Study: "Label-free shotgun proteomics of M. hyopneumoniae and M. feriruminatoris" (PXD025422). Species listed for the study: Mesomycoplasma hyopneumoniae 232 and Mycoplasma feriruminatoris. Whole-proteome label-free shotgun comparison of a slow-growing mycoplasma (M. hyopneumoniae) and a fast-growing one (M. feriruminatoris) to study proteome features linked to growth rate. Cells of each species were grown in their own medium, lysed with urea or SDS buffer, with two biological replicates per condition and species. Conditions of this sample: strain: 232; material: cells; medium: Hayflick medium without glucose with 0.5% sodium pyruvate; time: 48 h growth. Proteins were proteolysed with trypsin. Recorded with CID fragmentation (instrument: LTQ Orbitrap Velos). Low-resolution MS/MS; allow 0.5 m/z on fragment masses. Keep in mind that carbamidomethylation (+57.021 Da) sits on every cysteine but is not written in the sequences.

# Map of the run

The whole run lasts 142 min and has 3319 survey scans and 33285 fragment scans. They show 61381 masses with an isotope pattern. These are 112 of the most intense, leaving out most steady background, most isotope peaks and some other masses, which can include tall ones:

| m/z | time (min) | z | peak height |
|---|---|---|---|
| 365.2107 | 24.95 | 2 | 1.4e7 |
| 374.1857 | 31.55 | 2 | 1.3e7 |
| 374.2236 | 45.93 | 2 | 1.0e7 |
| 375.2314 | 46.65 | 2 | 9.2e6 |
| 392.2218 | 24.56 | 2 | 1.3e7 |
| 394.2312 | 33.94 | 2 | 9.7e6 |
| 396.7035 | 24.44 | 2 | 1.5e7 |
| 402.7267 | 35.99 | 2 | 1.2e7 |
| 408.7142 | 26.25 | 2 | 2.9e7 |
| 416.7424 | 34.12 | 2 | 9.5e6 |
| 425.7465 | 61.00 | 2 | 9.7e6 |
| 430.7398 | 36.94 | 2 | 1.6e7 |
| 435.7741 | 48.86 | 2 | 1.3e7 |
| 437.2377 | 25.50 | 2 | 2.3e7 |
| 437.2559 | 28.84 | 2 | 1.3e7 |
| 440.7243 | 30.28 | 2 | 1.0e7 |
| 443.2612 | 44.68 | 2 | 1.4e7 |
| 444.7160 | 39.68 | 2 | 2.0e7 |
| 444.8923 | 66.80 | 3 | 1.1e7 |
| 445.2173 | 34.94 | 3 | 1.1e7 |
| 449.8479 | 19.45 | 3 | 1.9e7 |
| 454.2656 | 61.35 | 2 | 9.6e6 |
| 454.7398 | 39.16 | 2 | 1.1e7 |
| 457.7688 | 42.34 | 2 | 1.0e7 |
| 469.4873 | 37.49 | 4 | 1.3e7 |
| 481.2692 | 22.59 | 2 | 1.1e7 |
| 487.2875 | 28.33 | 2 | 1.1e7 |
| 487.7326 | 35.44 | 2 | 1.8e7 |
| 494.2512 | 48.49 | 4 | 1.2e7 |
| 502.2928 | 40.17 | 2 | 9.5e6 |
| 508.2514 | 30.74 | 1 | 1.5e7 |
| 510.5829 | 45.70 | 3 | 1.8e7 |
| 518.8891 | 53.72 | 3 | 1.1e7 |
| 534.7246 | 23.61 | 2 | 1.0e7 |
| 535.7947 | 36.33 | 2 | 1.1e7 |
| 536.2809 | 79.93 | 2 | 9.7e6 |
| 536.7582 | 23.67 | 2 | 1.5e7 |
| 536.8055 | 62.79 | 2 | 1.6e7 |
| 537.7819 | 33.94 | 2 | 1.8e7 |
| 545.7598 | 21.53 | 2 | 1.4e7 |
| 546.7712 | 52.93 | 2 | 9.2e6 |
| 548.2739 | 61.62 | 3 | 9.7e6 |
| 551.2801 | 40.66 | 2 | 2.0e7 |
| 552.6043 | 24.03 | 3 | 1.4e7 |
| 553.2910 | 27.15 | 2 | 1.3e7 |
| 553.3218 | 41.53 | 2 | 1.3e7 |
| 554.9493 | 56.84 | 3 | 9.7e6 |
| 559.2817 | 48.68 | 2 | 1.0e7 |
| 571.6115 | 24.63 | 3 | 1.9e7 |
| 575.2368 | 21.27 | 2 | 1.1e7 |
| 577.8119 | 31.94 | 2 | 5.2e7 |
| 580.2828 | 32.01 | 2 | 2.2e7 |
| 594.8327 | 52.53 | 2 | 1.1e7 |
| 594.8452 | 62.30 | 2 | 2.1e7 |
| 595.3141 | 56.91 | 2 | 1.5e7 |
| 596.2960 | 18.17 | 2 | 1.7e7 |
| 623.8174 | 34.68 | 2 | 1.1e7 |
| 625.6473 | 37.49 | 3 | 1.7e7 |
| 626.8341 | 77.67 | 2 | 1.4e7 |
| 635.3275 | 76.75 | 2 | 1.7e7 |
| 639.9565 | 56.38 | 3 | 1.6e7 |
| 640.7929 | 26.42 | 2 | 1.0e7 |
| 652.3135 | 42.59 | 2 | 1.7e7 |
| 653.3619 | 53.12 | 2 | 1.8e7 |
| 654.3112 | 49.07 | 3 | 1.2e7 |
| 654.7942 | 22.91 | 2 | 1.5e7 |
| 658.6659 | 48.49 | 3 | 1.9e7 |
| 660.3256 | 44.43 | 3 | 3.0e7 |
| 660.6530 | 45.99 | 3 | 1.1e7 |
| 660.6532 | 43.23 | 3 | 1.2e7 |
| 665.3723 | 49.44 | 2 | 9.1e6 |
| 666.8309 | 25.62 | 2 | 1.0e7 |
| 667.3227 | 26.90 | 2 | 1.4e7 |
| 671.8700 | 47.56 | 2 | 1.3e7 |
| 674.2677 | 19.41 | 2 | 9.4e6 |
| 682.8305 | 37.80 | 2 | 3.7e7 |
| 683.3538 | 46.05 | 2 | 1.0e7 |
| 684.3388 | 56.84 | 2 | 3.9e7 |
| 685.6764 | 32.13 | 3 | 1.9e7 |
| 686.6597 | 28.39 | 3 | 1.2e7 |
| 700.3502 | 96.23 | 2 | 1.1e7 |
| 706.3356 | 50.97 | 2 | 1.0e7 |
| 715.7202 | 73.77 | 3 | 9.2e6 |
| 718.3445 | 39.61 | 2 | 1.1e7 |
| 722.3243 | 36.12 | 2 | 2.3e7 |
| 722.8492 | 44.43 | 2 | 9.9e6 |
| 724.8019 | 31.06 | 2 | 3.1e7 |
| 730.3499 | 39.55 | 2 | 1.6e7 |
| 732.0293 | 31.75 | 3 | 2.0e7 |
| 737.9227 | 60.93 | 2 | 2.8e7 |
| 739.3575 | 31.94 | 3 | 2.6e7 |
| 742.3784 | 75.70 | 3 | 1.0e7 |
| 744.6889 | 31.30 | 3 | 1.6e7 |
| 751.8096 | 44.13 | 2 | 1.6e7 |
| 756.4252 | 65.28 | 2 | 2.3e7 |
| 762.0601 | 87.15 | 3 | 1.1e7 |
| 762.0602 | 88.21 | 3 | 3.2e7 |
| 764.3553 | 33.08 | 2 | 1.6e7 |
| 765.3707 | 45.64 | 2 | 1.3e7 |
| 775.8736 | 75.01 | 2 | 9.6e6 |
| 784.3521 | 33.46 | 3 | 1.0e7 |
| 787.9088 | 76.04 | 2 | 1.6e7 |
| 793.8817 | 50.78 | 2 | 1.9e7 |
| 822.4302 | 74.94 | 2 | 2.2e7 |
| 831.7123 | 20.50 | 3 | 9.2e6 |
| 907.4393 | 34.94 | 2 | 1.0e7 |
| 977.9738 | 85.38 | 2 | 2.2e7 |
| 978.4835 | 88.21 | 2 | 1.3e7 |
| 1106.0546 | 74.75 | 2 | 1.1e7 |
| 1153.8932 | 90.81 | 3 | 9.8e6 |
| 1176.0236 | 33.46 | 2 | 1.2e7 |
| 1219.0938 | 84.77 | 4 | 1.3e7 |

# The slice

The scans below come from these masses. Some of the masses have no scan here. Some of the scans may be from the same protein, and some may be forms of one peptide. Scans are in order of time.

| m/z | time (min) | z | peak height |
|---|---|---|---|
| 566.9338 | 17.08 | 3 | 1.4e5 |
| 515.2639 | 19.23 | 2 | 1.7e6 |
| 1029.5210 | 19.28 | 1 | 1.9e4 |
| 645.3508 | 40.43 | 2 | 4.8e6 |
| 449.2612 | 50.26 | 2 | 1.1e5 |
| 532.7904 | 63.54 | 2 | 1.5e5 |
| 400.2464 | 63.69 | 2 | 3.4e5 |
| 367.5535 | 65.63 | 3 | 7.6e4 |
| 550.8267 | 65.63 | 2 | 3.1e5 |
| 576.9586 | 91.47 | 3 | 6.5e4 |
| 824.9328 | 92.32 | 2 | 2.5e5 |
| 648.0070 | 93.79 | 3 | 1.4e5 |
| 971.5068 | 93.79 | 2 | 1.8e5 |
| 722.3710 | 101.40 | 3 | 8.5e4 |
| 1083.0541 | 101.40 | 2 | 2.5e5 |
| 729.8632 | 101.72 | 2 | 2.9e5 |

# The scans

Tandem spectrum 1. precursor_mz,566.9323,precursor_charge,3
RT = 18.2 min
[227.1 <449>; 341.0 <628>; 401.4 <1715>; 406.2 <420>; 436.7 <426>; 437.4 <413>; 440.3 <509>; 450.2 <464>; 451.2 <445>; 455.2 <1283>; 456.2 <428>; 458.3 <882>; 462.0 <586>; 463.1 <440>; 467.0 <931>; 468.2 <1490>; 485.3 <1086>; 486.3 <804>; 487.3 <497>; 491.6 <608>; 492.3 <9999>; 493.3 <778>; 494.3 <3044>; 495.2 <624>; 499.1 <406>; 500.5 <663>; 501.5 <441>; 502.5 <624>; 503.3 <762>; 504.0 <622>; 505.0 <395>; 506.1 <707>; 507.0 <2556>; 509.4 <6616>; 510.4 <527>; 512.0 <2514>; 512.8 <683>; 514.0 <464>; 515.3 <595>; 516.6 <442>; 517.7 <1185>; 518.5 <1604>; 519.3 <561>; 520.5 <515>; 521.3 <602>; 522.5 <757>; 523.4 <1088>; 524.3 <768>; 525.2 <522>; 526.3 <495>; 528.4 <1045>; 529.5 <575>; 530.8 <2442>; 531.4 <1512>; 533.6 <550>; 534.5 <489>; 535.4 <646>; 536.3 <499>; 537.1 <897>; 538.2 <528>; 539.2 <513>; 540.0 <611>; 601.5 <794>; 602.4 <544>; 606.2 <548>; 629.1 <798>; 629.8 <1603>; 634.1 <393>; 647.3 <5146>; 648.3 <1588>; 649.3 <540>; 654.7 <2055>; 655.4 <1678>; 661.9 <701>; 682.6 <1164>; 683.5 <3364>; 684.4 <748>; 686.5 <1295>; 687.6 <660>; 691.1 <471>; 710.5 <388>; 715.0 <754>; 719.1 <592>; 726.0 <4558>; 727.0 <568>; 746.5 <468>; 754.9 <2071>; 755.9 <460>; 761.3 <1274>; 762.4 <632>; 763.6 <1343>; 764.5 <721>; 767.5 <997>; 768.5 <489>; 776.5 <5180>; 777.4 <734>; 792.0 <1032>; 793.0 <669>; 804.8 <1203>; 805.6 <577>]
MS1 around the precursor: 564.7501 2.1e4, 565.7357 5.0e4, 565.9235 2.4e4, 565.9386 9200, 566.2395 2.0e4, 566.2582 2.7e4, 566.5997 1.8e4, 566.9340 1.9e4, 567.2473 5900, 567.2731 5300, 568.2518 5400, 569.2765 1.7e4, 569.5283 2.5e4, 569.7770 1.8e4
Possible peptides: none found

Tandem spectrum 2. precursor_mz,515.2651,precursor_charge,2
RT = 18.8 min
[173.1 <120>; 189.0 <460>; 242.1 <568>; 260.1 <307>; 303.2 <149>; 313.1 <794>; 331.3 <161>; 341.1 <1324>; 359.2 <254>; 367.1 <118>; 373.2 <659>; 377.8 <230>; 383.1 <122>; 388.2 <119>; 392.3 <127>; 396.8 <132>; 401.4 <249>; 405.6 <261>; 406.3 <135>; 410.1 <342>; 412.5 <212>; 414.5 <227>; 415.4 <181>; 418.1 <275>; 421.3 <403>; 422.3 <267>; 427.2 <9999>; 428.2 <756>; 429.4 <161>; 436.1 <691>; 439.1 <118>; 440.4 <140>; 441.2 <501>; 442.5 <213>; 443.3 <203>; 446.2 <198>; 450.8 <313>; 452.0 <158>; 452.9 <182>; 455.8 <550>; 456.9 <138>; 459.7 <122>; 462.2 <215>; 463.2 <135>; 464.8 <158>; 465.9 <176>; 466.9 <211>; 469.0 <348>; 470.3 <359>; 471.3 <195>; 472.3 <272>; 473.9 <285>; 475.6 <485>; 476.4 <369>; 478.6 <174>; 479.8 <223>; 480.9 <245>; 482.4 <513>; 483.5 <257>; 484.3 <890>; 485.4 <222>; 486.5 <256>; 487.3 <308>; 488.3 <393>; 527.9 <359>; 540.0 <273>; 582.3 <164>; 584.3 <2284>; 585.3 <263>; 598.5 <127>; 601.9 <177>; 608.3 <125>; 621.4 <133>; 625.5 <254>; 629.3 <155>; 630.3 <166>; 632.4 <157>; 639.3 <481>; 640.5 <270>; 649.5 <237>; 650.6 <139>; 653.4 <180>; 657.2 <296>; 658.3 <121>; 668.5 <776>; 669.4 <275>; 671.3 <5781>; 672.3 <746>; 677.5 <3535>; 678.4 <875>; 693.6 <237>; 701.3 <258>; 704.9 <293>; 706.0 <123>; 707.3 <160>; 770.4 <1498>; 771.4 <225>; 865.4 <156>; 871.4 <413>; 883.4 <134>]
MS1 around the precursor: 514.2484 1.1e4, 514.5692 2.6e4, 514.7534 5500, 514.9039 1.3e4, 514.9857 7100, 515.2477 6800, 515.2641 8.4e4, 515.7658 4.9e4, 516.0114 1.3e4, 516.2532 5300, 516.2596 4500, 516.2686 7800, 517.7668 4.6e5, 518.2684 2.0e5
Possible peptides:
* TGTVSPNPEK (confidence 0.99)
Source protein: Large ribosomal subunit protein uL1 (rplA, Q600J7, Mesomycoplasma hyopneumoniae)
Marked peaks: 242.1 is b3-H2O, 260.1 is b3, 341.1 is b4-H2O, 359.2 is b4, 373.2 is y3, 427.2 is y8-H2O²⁺, 487.3 is y4, 584.3 is y5, 585.3 is y5 M+1, 639.3 is b7-H2O, 671.3 is y6, 672.3 is y6 M+1, 770.4 is y7, 771.4 is y7 M+1, 871.4 is y8

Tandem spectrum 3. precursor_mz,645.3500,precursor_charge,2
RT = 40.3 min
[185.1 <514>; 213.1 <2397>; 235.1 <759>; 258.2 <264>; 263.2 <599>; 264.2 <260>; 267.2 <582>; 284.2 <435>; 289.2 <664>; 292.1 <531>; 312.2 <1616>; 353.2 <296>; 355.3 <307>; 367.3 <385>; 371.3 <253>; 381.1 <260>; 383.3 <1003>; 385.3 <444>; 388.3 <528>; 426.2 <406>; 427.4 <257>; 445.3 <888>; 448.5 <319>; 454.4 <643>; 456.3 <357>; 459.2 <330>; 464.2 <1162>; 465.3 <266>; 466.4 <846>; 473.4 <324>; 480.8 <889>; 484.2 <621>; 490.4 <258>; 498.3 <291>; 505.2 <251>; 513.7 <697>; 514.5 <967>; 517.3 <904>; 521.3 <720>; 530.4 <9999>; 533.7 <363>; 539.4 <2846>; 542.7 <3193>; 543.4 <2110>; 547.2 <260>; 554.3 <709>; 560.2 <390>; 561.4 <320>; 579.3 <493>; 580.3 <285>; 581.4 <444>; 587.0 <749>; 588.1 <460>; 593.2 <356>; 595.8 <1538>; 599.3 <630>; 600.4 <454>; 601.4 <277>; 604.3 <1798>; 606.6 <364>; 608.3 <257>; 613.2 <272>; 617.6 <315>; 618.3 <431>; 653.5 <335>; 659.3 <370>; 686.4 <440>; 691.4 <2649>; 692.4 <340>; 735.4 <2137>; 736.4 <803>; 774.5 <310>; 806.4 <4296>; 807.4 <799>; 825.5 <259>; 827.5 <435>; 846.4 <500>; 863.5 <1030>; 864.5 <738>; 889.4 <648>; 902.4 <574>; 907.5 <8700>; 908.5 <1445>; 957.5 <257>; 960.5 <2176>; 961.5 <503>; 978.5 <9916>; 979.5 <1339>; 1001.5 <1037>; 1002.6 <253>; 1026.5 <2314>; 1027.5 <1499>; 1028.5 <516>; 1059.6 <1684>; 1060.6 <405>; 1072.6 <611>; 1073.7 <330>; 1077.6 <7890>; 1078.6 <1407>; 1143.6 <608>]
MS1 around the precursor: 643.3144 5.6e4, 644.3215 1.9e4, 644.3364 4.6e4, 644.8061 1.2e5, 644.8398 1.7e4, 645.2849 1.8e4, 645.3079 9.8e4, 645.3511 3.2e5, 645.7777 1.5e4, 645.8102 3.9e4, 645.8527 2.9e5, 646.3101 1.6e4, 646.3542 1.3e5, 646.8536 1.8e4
Possible peptides:
* VLVATDSSEVAAK (confidence 0.99)
Source protein: Large ribosomal subunit protein uL1 (rplA, Q600J7, Mesomycoplasma hyopneumoniae)
Marked peaks: 185.1 is a2, 213.1 is b2, 284.2 is a3, 289.2 is y3, 312.2 is b3, 355.3 is a4, 371.3 is y4-NH3, 383.3 is b4, 388.3 is y4, 445.3 is y9-H2O²⁺, 456.3 is a5, 466.4 is b5-H2O, 480.8 is y10-H2O²⁺, 517.3 is y5, 530.4 is y11-H2O²⁺, 539.4 is y11²⁺, 581.4 is b6-H2O, 595.8 is y12²⁺, 599.3 is b6, 604.3 is y6, 686.4 is b7, 691.4 is y7, 692.4 is y7 M+1, 806.4 is y8, 807.4 is y8 M+1, 889.4 is y9-H2O, 902.4 is b9, 907.5 is y9, 908.5 is y9 M+1, 960.5 is y10-H2O, 978.5 is y10, 979.5 is y10 M+1, 1001.5 is b10, 1002.6 is b10 M+1, 1059.6 is y11-H2O, 1072.6 is b11, 1073.7 is b11 M+1, 1077.6 is y11, 1078.6 is y11 M+1, 1143.6 is b12

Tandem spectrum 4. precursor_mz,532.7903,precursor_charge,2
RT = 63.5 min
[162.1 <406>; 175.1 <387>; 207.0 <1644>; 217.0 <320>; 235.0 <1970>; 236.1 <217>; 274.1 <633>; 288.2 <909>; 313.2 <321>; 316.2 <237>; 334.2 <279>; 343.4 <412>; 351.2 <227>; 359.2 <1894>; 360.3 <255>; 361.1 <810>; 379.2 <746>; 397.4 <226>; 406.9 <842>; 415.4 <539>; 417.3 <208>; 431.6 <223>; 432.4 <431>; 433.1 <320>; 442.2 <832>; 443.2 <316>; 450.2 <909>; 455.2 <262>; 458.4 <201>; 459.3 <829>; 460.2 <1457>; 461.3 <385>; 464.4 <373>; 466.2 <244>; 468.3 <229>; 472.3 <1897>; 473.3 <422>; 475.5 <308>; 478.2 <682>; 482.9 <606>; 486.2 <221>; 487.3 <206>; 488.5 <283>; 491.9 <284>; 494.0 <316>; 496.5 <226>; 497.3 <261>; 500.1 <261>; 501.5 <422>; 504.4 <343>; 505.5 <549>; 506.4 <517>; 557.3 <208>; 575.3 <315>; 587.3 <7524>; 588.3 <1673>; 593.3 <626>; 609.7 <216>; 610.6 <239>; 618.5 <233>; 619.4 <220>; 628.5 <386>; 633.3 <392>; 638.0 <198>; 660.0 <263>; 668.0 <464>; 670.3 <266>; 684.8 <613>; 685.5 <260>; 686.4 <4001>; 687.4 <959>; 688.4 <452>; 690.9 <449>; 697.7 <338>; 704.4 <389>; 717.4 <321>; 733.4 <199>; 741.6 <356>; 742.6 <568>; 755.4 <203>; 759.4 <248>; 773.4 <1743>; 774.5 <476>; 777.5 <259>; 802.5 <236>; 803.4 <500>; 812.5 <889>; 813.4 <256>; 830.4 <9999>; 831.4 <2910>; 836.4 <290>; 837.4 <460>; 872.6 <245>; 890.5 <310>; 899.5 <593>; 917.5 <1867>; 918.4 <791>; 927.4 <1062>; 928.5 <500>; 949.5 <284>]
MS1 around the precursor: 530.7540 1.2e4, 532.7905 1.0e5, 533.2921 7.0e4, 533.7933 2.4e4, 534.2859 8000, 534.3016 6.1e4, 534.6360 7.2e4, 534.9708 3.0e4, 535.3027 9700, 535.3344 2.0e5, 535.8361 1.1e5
Possible peptides:
* FSGSVDLAIR (confidence 0.99)
Source protein: Large ribosomal subunit protein uL1 (rplA, Q600J7, Mesomycoplasma hyopneumoniae)
Marked peaks: 175.1 is y1, 207.0 is a2, 217.0 is b2-H2O, 235.0 is b2, 274.1 is b3-H2O, 288.2 is y2, 351.2 is a4, 359.2 is y3, 360.3 is y3 M+1, 361.1 is b4-H2O, 379.2 is b4, 406.9 is y8-H2O²⁺, 450.2 is a5 or y9-H2O²⁺, 459.3 is y9²⁺, 460.2 is b5-H2O, 461.3 is b5-H2O M+1, 472.3 is y4, 473.3 is y4 M+1, 478.2 is b5, 575.3 is b6-H2O, 587.3 is y5, 588.3 is y5 M+1, 593.3 is b6, 686.4 is y6, 687.4 is y6 M+1, 755.4 is y7-H2O, 759.4 is b8-H2O, 773.4 is y7, 774.5 is y7 M+1, 812.5 is y8-H2O, 830.4 is y8, 831.4 is y8 M+1, 890.5 is b9, 917.5 is y9, 918.4 is y9 M+1

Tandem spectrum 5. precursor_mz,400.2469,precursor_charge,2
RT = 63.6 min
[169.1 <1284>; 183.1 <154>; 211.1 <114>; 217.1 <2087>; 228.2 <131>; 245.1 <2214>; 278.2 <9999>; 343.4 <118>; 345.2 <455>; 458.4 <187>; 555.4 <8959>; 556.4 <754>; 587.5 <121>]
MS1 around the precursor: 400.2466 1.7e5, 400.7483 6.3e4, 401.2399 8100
Possible peptides:
* LMPILGR (confidence 0.99)
Source protein: Large ribosomal subunit protein uL1 (rplA, Q600J7, Mesomycoplasma hyopneumoniae)
Marked peaks: 217.1 is a2, 245.1 is b2, 278.2 is y5²⁺, 345.2 is y3, 555.4 is y5, 556.4 is y5 M+1

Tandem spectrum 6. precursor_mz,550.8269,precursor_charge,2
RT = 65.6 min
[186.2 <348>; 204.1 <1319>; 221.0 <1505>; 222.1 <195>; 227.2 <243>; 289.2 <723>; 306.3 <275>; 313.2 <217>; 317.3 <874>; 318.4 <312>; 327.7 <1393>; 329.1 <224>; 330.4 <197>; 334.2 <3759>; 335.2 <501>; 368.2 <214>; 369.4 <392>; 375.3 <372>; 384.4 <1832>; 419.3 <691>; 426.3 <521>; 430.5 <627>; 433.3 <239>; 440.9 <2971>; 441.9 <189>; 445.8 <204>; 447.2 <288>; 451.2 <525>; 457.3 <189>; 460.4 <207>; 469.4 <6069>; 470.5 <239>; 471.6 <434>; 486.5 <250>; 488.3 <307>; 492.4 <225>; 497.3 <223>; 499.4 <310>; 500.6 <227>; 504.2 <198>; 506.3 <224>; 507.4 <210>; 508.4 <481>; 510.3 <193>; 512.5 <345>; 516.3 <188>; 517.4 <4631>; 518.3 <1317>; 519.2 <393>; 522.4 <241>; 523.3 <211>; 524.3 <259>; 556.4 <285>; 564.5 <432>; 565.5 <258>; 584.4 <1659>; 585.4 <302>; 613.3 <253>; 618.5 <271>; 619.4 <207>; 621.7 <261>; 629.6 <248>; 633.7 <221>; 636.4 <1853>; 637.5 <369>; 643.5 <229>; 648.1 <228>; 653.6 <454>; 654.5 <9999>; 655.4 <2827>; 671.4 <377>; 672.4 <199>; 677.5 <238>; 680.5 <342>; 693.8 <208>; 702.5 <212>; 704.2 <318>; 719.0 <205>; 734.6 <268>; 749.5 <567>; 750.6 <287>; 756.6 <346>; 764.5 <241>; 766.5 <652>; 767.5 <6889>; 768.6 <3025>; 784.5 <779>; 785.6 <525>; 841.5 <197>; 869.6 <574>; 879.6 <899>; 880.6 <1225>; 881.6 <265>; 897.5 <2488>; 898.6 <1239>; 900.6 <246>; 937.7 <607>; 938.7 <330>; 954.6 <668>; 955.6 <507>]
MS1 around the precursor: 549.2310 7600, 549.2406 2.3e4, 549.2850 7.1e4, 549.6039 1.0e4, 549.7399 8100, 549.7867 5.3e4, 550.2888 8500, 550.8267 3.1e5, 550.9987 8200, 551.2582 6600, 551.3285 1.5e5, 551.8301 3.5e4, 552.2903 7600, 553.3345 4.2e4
Possible peptides:
* YGIIHSLIGK (confidence 0.99)
Source protein: Large ribosomal subunit protein uL1 (rplA, Q600J7, Mesomycoplasma hyopneumoniae)
Marked peaks: 186.2 is y2-H2O, 204.1 is y2 or b2-NH3, 221.0 is b2, 306.3 is a3, 317.3 is y3, 327.7 is y6²⁺, 334.2 is b3, 384.4 is y7²⁺, 419.3 is a4, 440.9 is y8²⁺, 447.2 is b4, 469.4 is y9²⁺, 499.4 is y5-H2O, 517.4 is y5, 518.3 is y5 M+1, 584.4 is b5, 585.4 is b5 M+1, 636.4 is y6-H2O, 654.5 is y6, 655.4 is y6 M+1, 671.4 is b6, 672.4 is b6 M+1, 749.5 is y7-H2O, 750.6 is y7-H2O M+1, 766.5 is b7-H2O, 767.5 is y7, 768.6 is y7 M+1, 784.5 is b7, 879.6 is b8-H2O, 880.6 is y8, 881.6 is y8 M+1, 897.5 is b8, 898.6 is b8 M+1, 937.7 is y9, 938.7 is y9 M+1, 954.6 is b9, 955.6 is b9 M+1

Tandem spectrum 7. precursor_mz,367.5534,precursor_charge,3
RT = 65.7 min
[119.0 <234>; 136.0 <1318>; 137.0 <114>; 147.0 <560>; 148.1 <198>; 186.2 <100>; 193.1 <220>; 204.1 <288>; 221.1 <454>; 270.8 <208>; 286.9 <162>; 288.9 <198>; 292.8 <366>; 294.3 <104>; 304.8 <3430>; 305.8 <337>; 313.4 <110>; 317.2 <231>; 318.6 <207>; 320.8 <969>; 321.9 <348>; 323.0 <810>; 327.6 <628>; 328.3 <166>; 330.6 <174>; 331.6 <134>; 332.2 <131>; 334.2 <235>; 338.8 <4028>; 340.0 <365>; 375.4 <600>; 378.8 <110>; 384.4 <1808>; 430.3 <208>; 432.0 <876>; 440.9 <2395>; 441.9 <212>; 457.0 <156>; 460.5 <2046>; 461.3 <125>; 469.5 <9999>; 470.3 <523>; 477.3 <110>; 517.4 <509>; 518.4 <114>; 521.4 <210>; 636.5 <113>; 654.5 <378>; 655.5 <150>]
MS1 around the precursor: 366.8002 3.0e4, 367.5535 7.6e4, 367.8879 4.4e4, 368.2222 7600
Same neutral mass as scan 6, in a different charge state and at about the same time. Shared peaks include that scan's b2, b3, y3, y5, y6, y7²⁺, y8²⁺ and y9²⁺.
Possible peptides:
* YGIIHSLIGK (confidence 0.99)
Source protein: Large ribosomal subunit protein uL1 (rplA, Q600J7, Mesomycoplasma hyopneumoniae)
Marked peaks: 136.0 is Y immonium, 147.0 is y1, 193.1 is a2, 204.1 is y2, 221.1 is b2, 292.8 is b5²⁺, 317.2 is y3, 334.2 is b3, 384.4 is y7²⁺, 430.3 is y4, 432.0 is y8-H2O²⁺, 440.9 is y8²⁺, 460.5 is y9-H2O²⁺, 469.5 is y9²⁺, 517.4 is y5, 518.4 is y5 M+1, 654.5 is y6, 655.5 is y6 M+1

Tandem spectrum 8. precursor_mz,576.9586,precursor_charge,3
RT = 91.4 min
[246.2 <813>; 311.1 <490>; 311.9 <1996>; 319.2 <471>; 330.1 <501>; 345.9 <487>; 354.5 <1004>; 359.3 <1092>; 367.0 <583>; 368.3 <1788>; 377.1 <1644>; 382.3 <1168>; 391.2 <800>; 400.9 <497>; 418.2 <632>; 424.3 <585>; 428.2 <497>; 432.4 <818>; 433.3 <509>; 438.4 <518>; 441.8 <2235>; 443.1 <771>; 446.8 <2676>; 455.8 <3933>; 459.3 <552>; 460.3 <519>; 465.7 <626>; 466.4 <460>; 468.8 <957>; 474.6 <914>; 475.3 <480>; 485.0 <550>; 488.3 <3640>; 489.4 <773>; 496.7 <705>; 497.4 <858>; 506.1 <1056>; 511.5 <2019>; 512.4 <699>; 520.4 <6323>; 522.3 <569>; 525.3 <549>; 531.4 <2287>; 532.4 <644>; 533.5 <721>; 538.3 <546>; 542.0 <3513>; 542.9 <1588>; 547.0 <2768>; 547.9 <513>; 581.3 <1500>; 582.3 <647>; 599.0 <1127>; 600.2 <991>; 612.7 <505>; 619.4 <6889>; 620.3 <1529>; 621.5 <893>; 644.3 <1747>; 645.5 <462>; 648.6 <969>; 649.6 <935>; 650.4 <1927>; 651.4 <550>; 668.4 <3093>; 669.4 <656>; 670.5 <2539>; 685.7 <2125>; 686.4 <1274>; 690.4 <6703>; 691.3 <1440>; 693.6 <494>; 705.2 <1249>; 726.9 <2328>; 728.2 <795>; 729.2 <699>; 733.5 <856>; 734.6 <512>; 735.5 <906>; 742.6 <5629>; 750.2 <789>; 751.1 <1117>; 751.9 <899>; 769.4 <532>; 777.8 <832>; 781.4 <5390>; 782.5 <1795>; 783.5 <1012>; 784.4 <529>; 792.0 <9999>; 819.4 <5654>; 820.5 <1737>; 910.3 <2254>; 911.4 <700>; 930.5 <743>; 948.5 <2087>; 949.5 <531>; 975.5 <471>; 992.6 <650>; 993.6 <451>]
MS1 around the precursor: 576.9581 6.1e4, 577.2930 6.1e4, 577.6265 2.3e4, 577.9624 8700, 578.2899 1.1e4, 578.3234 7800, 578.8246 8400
Possible peptides:
* NRFYSLEEAMELVK (confidence 0.99)
Source protein: Large ribosomal subunit protein uL1 (rplA, Q600J7, Mesomycoplasma hyopneumoniae)
Marked peaks: 246.2 is y2, 359.3 is y3, 391.2 is b6²⁺, 418.2 is b3, 446.8 is b7-H2O²⁺, 455.8 is b7²⁺, 488.3 is y4, 489.4 is y4 M+1, 520.4 is b8²⁺, 531.4 is y9²⁺, 581.3 is b4, 582.3 is b4 M+1, 619.4 is y5, 620.3 is y5 M+1, 668.4 is b5, 669.4 is b5 M+1, 690.4 is y6, 691.3 is y6 M+1, 733.5 is b12-H2O²⁺, 742.6 is b12²⁺, 781.4 is b6, 782.5 is b6 M+1, 792.0 is b13²⁺, 819.4 is y7, 820.5 is y7 M+1, 948.5 is y8, 949.5 is y8 M+1

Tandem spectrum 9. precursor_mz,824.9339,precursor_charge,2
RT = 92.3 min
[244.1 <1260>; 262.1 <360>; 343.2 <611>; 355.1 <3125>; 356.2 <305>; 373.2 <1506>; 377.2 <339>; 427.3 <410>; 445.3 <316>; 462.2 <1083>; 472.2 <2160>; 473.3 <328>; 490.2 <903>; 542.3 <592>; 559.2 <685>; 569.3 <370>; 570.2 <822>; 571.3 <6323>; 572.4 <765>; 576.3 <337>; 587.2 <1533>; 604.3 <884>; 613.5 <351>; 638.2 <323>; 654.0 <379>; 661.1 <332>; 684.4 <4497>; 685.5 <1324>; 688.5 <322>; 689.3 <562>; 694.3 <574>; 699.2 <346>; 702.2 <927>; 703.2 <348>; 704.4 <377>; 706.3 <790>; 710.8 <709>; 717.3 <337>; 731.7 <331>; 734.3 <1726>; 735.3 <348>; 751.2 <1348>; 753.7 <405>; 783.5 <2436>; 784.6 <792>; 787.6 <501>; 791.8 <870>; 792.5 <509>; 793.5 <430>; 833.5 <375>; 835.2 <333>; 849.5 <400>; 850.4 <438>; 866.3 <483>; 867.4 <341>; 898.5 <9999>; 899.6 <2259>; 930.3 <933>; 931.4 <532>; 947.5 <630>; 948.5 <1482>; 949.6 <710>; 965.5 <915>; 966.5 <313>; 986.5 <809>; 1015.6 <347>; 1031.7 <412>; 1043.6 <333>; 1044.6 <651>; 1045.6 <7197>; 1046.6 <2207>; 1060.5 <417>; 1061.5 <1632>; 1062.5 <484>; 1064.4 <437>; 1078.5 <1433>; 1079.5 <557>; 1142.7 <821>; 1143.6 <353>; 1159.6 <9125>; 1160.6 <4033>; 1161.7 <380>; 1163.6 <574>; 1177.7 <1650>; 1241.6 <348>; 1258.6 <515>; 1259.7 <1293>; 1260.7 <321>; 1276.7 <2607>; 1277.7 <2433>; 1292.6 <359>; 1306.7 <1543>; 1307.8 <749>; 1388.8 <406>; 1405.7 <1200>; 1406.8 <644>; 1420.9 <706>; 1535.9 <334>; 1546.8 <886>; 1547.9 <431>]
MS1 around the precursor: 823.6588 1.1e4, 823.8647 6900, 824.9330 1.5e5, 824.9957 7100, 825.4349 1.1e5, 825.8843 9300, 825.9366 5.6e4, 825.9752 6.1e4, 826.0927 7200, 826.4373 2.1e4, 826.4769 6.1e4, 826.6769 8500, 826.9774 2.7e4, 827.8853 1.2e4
Possible peptides:
* IDNFNFDVIVVEPK (confidence 0.99)
Source protein: Large ribosomal subunit protein uL1 (rplA, Q600J7, Mesomycoplasma hyopneumoniae)
Marked peaks: 244.1 is y2, 343.2 is b3, 355.1 is y3-H2O, 373.2 is y3, 462.2 is a4, 472.2 is y4 or b4-H2O, 490.2 is b4, 571.3 is y5, 572.4 is y5 M+1, 576.3 is a5, 587.2 is b5-NH3, 604.3 is b5, 654.0 is y11²⁺, 684.4 is y6, 685.5 is y6 M+1, 710.8 is y12²⁺, 734.3 is b6-NH3, 735.3 is b6-NH3 M+1, 751.2 is b6, 783.5 is y7, 784.6 is y7 M+1, 866.3 is b7, 867.4 is b7 M+1, 898.5 is y8, 899.6 is y8 M+1, 947.5 is b8-H2O, 948.5 is b8-NH3, 949.6 is b8-NH3 M+1, 965.5 is b8, 966.5 is b8 M+1, 1045.6 is y9, 1046.6 is y9 M+1, 1060.5 is b9-H2O, 1061.5 is b9-NH3, 1062.5 is b9-NH3 M+1, 1078.5 is b9, 1079.5 is b9 M+1, 1142.7 is y10-NH3, 1143.6 is y10-NH3 M+1, 1159.6 is y10, 1160.6 is y10 M+1, 1258.6 is b11-H2O, 1259.7 is b11-NH3, 1260.7 is b11-NH3 M+1, 1276.7 is b11, 1277.7 is b11 M+1, 1306.7 is y11, 1307.8 is y11 M+1, 1405.7 is b12, 1406.8 is b12 M+1, 1420.9 is y12, 1535.9 is y13

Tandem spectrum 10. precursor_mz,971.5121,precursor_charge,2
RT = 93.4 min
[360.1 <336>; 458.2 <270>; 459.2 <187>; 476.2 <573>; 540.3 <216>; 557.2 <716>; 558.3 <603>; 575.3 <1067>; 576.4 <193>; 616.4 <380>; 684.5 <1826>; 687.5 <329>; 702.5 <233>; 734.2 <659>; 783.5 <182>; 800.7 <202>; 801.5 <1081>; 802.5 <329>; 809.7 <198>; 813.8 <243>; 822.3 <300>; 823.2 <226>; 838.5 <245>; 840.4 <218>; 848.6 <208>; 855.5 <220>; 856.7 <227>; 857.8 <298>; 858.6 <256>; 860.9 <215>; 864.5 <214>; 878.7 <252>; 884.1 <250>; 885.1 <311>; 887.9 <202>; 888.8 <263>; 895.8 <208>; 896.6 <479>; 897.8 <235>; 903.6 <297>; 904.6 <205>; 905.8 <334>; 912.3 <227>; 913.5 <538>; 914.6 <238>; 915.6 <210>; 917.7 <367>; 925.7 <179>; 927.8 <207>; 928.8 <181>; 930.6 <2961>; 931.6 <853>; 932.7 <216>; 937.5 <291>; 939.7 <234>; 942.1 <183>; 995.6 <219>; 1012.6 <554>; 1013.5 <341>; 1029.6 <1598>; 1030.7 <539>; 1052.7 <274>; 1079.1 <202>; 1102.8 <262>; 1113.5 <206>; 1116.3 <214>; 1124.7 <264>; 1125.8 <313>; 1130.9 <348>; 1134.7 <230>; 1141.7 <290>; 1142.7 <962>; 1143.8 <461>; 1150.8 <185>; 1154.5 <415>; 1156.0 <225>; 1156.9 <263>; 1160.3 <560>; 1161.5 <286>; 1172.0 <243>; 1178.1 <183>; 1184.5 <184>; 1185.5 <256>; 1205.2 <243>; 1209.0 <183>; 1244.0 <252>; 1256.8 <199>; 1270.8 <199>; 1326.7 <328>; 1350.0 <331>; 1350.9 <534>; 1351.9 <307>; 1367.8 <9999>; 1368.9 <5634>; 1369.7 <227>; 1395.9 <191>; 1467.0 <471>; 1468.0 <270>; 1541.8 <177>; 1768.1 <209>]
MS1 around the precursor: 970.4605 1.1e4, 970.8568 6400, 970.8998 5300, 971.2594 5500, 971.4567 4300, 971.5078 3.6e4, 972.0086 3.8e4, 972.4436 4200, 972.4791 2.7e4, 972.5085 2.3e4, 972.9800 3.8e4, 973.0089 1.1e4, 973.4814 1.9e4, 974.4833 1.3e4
Possible peptides:
* TNMEVPQLVENANTLLR (confidence 0.99)
Source protein: Large ribosomal subunit protein uL1 (rplA, Q600J7, Mesomycoplasma hyopneumoniae)
Marked peaks: 458.2 is b4-H2O, 476.2 is b4, 557.2 is b5-H2O, 575.3 is b5, 576.4 is b5 M+1, 616.4 is y5, 684.5 is y12²⁺, 687.5 is y6, 801.5 is y7, 802.5 is y7 M+1, 930.6 is y8, 931.6 is y8 M+1, 995.6 is b9-NH3, 1029.6 is y9, 1030.7 is y9 M+1, 1141.7 is b10, 1142.7 is y10, 1143.8 is y10 M+1, 1326.7 is b12, 1350.9 is y12-NH3, 1351.9 is y12-NH3 M+1, 1367.8 is y12, 1368.9 is y12 M+1, 1467.0 is y13, 1468.0 is y13 M+1, 1541.8 is b14, 1768.1 is b16

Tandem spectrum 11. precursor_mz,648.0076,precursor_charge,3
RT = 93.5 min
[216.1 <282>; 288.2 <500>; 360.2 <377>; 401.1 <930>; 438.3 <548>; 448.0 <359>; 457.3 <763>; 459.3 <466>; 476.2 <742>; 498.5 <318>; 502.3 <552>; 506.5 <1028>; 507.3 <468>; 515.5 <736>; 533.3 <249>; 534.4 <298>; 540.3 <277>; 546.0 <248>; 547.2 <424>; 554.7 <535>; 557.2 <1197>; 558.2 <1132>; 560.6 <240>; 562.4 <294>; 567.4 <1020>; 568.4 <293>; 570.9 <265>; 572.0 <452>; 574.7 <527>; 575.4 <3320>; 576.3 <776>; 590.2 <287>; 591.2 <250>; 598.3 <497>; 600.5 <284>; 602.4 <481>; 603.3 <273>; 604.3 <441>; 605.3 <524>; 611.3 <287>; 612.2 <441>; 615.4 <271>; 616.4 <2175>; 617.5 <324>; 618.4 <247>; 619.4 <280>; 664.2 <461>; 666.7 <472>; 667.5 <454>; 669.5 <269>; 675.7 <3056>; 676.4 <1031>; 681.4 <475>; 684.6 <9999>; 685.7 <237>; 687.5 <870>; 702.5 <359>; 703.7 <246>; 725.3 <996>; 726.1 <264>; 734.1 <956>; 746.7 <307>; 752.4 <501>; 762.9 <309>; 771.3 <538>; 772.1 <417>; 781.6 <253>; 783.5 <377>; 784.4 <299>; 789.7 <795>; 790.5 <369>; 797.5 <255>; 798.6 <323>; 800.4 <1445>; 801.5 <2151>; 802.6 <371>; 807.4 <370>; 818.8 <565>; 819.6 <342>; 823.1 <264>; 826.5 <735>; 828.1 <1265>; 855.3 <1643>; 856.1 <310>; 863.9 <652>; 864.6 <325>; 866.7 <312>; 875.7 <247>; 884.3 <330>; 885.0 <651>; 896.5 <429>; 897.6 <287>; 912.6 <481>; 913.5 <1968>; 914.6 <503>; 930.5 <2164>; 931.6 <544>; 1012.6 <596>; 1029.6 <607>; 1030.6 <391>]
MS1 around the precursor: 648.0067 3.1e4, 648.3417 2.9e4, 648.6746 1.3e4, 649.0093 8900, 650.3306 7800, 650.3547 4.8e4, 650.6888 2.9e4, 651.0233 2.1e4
The same neutral mass as scan 10, at another charge and at about the same time. Recurring here: that scan's b4, b5, y5, y6, y7, y8, y9 and y12²⁺.
Possible peptides:
* TNMEVPQLVENANTLLR (confidence 0.99)
Source protein: Large ribosomal subunit protein uL1 (rplA, Q600J7, Mesomycoplasma hyopneumoniae)
Marked peaks: 216.1 is b2, 288.2 is y2, 476.2 is b4, 502.3 is y4, 506.5 is y9-H2O²⁺ or b9²⁺, 557.2 is b5-H2O, 575.4 is b5, 576.3 is b5 M+1, 616.4 is y5, 617.5 is y5 M+1, 675.7 is y12-H2O²⁺, 684.6 is y12²⁺, 687.5 is y6, 734.1 is y13²⁺, 800.4 is b7, 801.5 is y7, 802.6 is y7 M+1, 828.1 is b15²⁺, 913.5 is b8, 914.6 is b8 M+1, 930.5 is y8, 931.6 is y8 M+1, 1029.6 is y9, 1030.6 is y9 M+1

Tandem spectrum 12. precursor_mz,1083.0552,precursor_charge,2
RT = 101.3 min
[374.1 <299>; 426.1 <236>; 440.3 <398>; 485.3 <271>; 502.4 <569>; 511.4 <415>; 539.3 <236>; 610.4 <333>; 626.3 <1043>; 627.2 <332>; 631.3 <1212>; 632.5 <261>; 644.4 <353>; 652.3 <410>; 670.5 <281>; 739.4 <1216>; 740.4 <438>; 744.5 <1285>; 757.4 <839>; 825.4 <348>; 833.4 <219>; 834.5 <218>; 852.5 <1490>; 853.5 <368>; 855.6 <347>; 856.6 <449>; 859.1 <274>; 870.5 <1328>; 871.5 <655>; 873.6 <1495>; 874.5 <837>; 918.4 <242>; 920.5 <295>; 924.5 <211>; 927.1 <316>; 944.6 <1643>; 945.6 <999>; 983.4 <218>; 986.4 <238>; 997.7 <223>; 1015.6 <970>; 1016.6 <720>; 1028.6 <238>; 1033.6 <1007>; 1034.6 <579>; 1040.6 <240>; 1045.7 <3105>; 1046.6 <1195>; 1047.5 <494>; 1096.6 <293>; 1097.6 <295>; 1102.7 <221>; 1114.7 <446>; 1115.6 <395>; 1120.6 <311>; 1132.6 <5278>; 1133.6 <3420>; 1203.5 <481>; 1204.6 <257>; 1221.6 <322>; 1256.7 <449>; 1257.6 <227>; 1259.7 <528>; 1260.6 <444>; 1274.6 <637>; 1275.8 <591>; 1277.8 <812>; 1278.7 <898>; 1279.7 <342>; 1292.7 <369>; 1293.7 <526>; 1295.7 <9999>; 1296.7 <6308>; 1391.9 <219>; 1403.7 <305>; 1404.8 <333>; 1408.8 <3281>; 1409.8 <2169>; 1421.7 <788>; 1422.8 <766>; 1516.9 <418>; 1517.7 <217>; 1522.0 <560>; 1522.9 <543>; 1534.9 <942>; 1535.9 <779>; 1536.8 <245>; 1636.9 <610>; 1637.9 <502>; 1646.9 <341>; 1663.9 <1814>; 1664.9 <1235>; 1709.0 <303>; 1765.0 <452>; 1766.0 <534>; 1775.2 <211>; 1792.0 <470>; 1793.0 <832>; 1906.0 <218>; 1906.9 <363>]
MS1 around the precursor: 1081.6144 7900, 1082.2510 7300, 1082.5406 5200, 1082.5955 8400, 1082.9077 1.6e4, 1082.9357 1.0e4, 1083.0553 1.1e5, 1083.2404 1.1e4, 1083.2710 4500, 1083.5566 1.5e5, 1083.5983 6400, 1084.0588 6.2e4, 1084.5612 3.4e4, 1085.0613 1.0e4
Possible peptides:
* SLEAGADLIYSTAELEQNLK (confidence 0.99)
Source protein: Large ribosomal subunit protein uL1 (rplA, Q600J7, Mesomycoplasma hyopneumoniae)
Marked peaks: 440.3 is b5-H2O, 485.3 is y4-NH3, 502.4 is y4, 511.4 is b6-H2O, 626.3 is b7-H2O, 627.2 is b7-H2O M+1, 631.3 is y5, 632.5 is y5 M+1, 644.4 is b7, 739.4 is b8-H2O, 744.5 is y6, 757.4 is b8, 852.5 is b9-H2O, 855.6 is y7-H2O, 856.6 is y7-NH3, 870.5 is b9, 871.5 is b9 M+1, 873.6 is y7, 874.5 is y7 M+1, 944.6 is y8, 945.6 is y8 M+1, 1015.6 is b10-H2O, 1016.6 is b10-H2O M+1, 1028.6 is y9-NH3, 1033.6 is b10, 1034.6 is b10 M+1, 1045.7 is y9, 1046.6 is y9 M+1, 1102.7 is b11-H2O, 1114.7 is y10-H2O, 1120.6 is b11, 1132.6 is y10, 1133.6 is y10 M+1, 1221.6 is b12, 1274.6 is b13-H2O, 1275.8 is b13-H2O M+1, 1277.8 is y11-H2O, 1278.7 is y11-NH3, 1279.7 is y11-NH3 M+1, 1292.7 is b13, 1295.7 is y11, 1296.7 is y11 M+1, 1391.9 is y12-NH3, 1403.7 is b14-H2O, 1408.8 is y12, 1409.8 is y12 M+1, 1421.7 is b14, 1422.8 is b14 M+1, 1516.9 is b15-H2O, 1517.7 is b15-H2O M+1, 1522.0 is y13, 1522.9 is y13 M+1, 1534.9 is b15, 1535.9 is b15 M+1, 1636.9 is y14, 1637.9 is y14 M+1, 1663.9 is b16, 1664.9 is b16 M+1, 1765.0 is y16, 1766.0 is y16 M+1, 1792.0 is b17, 1906.0 is b18

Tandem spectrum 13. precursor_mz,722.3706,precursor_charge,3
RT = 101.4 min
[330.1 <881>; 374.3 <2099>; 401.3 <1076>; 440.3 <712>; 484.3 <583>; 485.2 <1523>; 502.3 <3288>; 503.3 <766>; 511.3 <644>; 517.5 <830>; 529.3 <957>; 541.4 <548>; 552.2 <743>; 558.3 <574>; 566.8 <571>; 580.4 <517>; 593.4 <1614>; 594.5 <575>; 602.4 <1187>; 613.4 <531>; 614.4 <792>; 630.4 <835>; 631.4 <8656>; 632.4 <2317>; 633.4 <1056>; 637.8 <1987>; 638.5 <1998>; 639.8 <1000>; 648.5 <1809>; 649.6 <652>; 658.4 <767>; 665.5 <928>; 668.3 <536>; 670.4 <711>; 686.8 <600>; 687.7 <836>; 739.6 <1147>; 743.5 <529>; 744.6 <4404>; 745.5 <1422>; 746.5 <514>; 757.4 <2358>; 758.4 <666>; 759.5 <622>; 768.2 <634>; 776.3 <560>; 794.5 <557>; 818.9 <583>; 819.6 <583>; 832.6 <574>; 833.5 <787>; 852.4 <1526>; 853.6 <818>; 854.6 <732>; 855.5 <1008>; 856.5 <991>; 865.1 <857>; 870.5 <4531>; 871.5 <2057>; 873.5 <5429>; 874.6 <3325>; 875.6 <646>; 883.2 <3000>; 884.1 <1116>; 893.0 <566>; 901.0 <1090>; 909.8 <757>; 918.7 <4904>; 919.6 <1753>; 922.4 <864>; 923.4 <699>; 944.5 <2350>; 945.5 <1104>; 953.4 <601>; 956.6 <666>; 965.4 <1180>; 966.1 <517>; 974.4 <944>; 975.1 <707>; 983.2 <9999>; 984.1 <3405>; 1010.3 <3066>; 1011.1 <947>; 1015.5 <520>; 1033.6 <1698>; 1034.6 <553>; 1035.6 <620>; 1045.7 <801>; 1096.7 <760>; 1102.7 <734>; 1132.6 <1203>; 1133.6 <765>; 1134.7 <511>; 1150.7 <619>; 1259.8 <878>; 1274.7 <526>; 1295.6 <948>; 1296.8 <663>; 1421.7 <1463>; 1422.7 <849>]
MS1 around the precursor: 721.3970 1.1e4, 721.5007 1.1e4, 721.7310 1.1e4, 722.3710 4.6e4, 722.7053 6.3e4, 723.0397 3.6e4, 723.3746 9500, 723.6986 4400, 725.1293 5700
The same neutral mass as scan 12, at another charge and at about the same time. The peaks in common include that scan's y4, y5, y6, y7, y8, y9, y10 and y11.
Possible peptides:
* SLEAGADLIYSTAELEQNLK (confidence 0.99)
Source protein: Large ribosomal subunit protein uL1 (rplA, Q600J7, Mesomycoplasma hyopneumoniae)
Marked peaks: 330.1 is b3, 374.3 is y3, 401.3 is b4, 440.3 is b5-H2O, 484.3 is y4-H2O, 485.2 is y4-NH3, 502.3 is y4, 503.3 is y4 M+1, 511.3 is b6-H2O, 517.5 is b10²⁺, 529.3 is b6, 566.8 is y10²⁺, 602.4 is b12-H2O²⁺, 613.4 is y5-H2O, 614.4 is y5-NH3, 631.4 is y5, 632.4 is y5 M+1, 648.5 is y11²⁺, 744.6 is y6, 745.5 is y6 M+1, 757.4 is b8, 758.4 is b8 M+1, 818.9 is y14²⁺, 852.4 is b9-H2O, 853.6 is b9-H2O M+1, 855.5 is y7-H2O, 870.5 is b9, 871.5 is b9 M+1, 873.5 is y7, 874.6 is y7 M+1, 883.2 is y16²⁺, 918.7 is y17²⁺, 944.5 is y8, 945.5 is y8 M+1, 983.2 is y18²⁺, 1010.3 is b19²⁺, 1015.5 is b10-H2O, 1033.6 is b10, 1034.6 is b10 M+1, 1045.7 is y9, 1132.6 is y10, 1133.6 is y10 M+1, 1295.6 is y11, 1296.8 is y11 M+1, 1421.7 is b14, 1422.7 is b14 M+1

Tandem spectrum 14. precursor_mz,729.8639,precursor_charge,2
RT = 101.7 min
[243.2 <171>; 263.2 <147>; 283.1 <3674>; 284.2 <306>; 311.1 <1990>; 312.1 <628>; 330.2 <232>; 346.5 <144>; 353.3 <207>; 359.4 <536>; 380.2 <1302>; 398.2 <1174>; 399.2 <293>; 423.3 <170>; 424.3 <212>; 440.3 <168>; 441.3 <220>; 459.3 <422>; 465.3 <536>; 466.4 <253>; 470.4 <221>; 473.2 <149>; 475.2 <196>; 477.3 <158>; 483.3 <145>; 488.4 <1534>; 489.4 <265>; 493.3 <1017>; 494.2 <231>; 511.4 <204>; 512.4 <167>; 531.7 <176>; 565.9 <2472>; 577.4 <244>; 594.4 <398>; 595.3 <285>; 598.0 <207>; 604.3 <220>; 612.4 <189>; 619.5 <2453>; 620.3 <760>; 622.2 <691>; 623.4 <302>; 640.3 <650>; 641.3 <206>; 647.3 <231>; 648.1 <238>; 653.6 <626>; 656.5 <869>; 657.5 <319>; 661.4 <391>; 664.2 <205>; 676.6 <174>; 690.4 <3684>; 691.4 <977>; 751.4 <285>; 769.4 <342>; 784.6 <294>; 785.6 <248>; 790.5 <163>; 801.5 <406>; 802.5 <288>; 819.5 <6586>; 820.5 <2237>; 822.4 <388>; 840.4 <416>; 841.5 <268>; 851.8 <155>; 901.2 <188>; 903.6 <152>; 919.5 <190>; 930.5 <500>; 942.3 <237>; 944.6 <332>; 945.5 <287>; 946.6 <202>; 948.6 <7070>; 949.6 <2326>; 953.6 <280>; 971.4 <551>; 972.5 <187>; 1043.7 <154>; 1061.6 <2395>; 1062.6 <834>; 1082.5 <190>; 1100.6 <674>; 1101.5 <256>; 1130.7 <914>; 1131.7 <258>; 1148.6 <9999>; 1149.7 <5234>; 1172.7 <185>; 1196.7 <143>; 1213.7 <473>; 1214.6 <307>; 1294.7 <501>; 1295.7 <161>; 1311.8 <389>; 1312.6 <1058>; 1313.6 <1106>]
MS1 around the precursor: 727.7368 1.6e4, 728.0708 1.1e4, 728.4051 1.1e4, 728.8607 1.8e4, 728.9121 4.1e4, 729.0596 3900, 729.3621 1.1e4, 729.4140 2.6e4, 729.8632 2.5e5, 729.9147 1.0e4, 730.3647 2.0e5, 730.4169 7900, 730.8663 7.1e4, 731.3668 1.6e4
Compared with scan 8, the neutral mass is about 270.14 Da lighter. The peaks in common include that scan's y3, y4, y5, y6, y7 and y8. Shifted by that mass: scan 8's b4 to 311.1 (b2 here), b5 to 398.2 (b3 here), b6 to 511.4 (b4 here).
Possible peptides:
* FYSLEEAMELVK (confidence 0.99)
Source protein: Large ribosomal subunit protein uL1 (rplA, Q600J7, Mesomycoplasma hyopneumoniae)
Marked peaks: 283.1 is a2, 311.1 is b2, 359.4 is y3, 380.2 is b3-H2O, 398.2 is b3, 399.2 is b3 M+1, 470.4 is y4-H2O, 488.4 is y4, 489.4 is y4 M+1, 493.3 is b4-H2O, 511.4 is b4, 565.9 is y10-H2O²⁺, 619.5 is y5, 620.3 is y5 M+1, 622.2 is b5-H2O, 623.4 is b5-H2O M+1, 640.3 is b5, 641.3 is b5 M+1, 656.5 is y11²⁺, 690.4 is y6, 691.4 is y6 M+1, 751.4 is b6-H2O, 769.4 is b6, 801.5 is y7-H2O, 819.5 is y7, 820.5 is y7 M+1, 822.4 is b7-H2O, 840.4 is b7, 841.5 is b7 M+1, 930.5 is y8-H2O, 948.6 is y8, 949.6 is y8 M+1, 971.4 is b8, 972.5 is b8 M+1, 1061.6 is y9, 1062.6 is y9 M+1, 1082.5 is b9-H2O, 1100.6 is b9, 1101.5 is b9 M+1, 1130.7 is y10-H2O, 1131.7 is y10-H2O M+1, 1148.6 is y10, 1149.7 is y10 M+1, 1213.7 is b10, 1214.6 is b10 M+1, 1312.6 is b11

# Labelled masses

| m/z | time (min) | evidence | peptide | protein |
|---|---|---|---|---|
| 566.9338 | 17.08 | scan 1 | unassigned | - |
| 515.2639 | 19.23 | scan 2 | TGTVSPNPEK | rplA |
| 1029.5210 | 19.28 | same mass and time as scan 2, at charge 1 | TGTVSPNPEK | rplA |
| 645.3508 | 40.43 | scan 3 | VLVATDSSEVAAK | rplA |
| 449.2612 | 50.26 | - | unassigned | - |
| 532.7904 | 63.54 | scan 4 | FSGSVDLAIR | rplA |
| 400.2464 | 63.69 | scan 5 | LMPILGR | rplA |
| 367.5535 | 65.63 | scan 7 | YGIIHSLIGK | rplA |
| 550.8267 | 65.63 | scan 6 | YGIIHSLIGK | rplA |
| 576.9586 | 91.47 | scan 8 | NRFYSLEEAMELVK | rplA |
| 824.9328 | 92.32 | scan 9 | IDNFNFDVIVVEPK | rplA |
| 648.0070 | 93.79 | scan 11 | TNMEVPQLVENANTLLR | rplA |
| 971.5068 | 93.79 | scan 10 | TNMEVPQLVENANTLLR | rplA |
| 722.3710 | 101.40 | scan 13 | SLEAGADLIYSTAELEQNLK | rplA |
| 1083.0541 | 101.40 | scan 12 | SLEAGADLIYSTAELEQNLK | rplA |
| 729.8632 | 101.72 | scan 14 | FYSLEEAMELVK | rplA |

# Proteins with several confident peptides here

- Scans 2, 3, 4, 5, 6, 7, 8, 9, 10, 11, 12, 13 and 14: 10 peptides of Large ribosomal subunit protein uL1 (rplA, Q600J7, Mesomycoplasma hyopneumoniae). These scans cover residues 18-31, 38-47, 75-128, 144-153 and 170-196 of its 231 residues.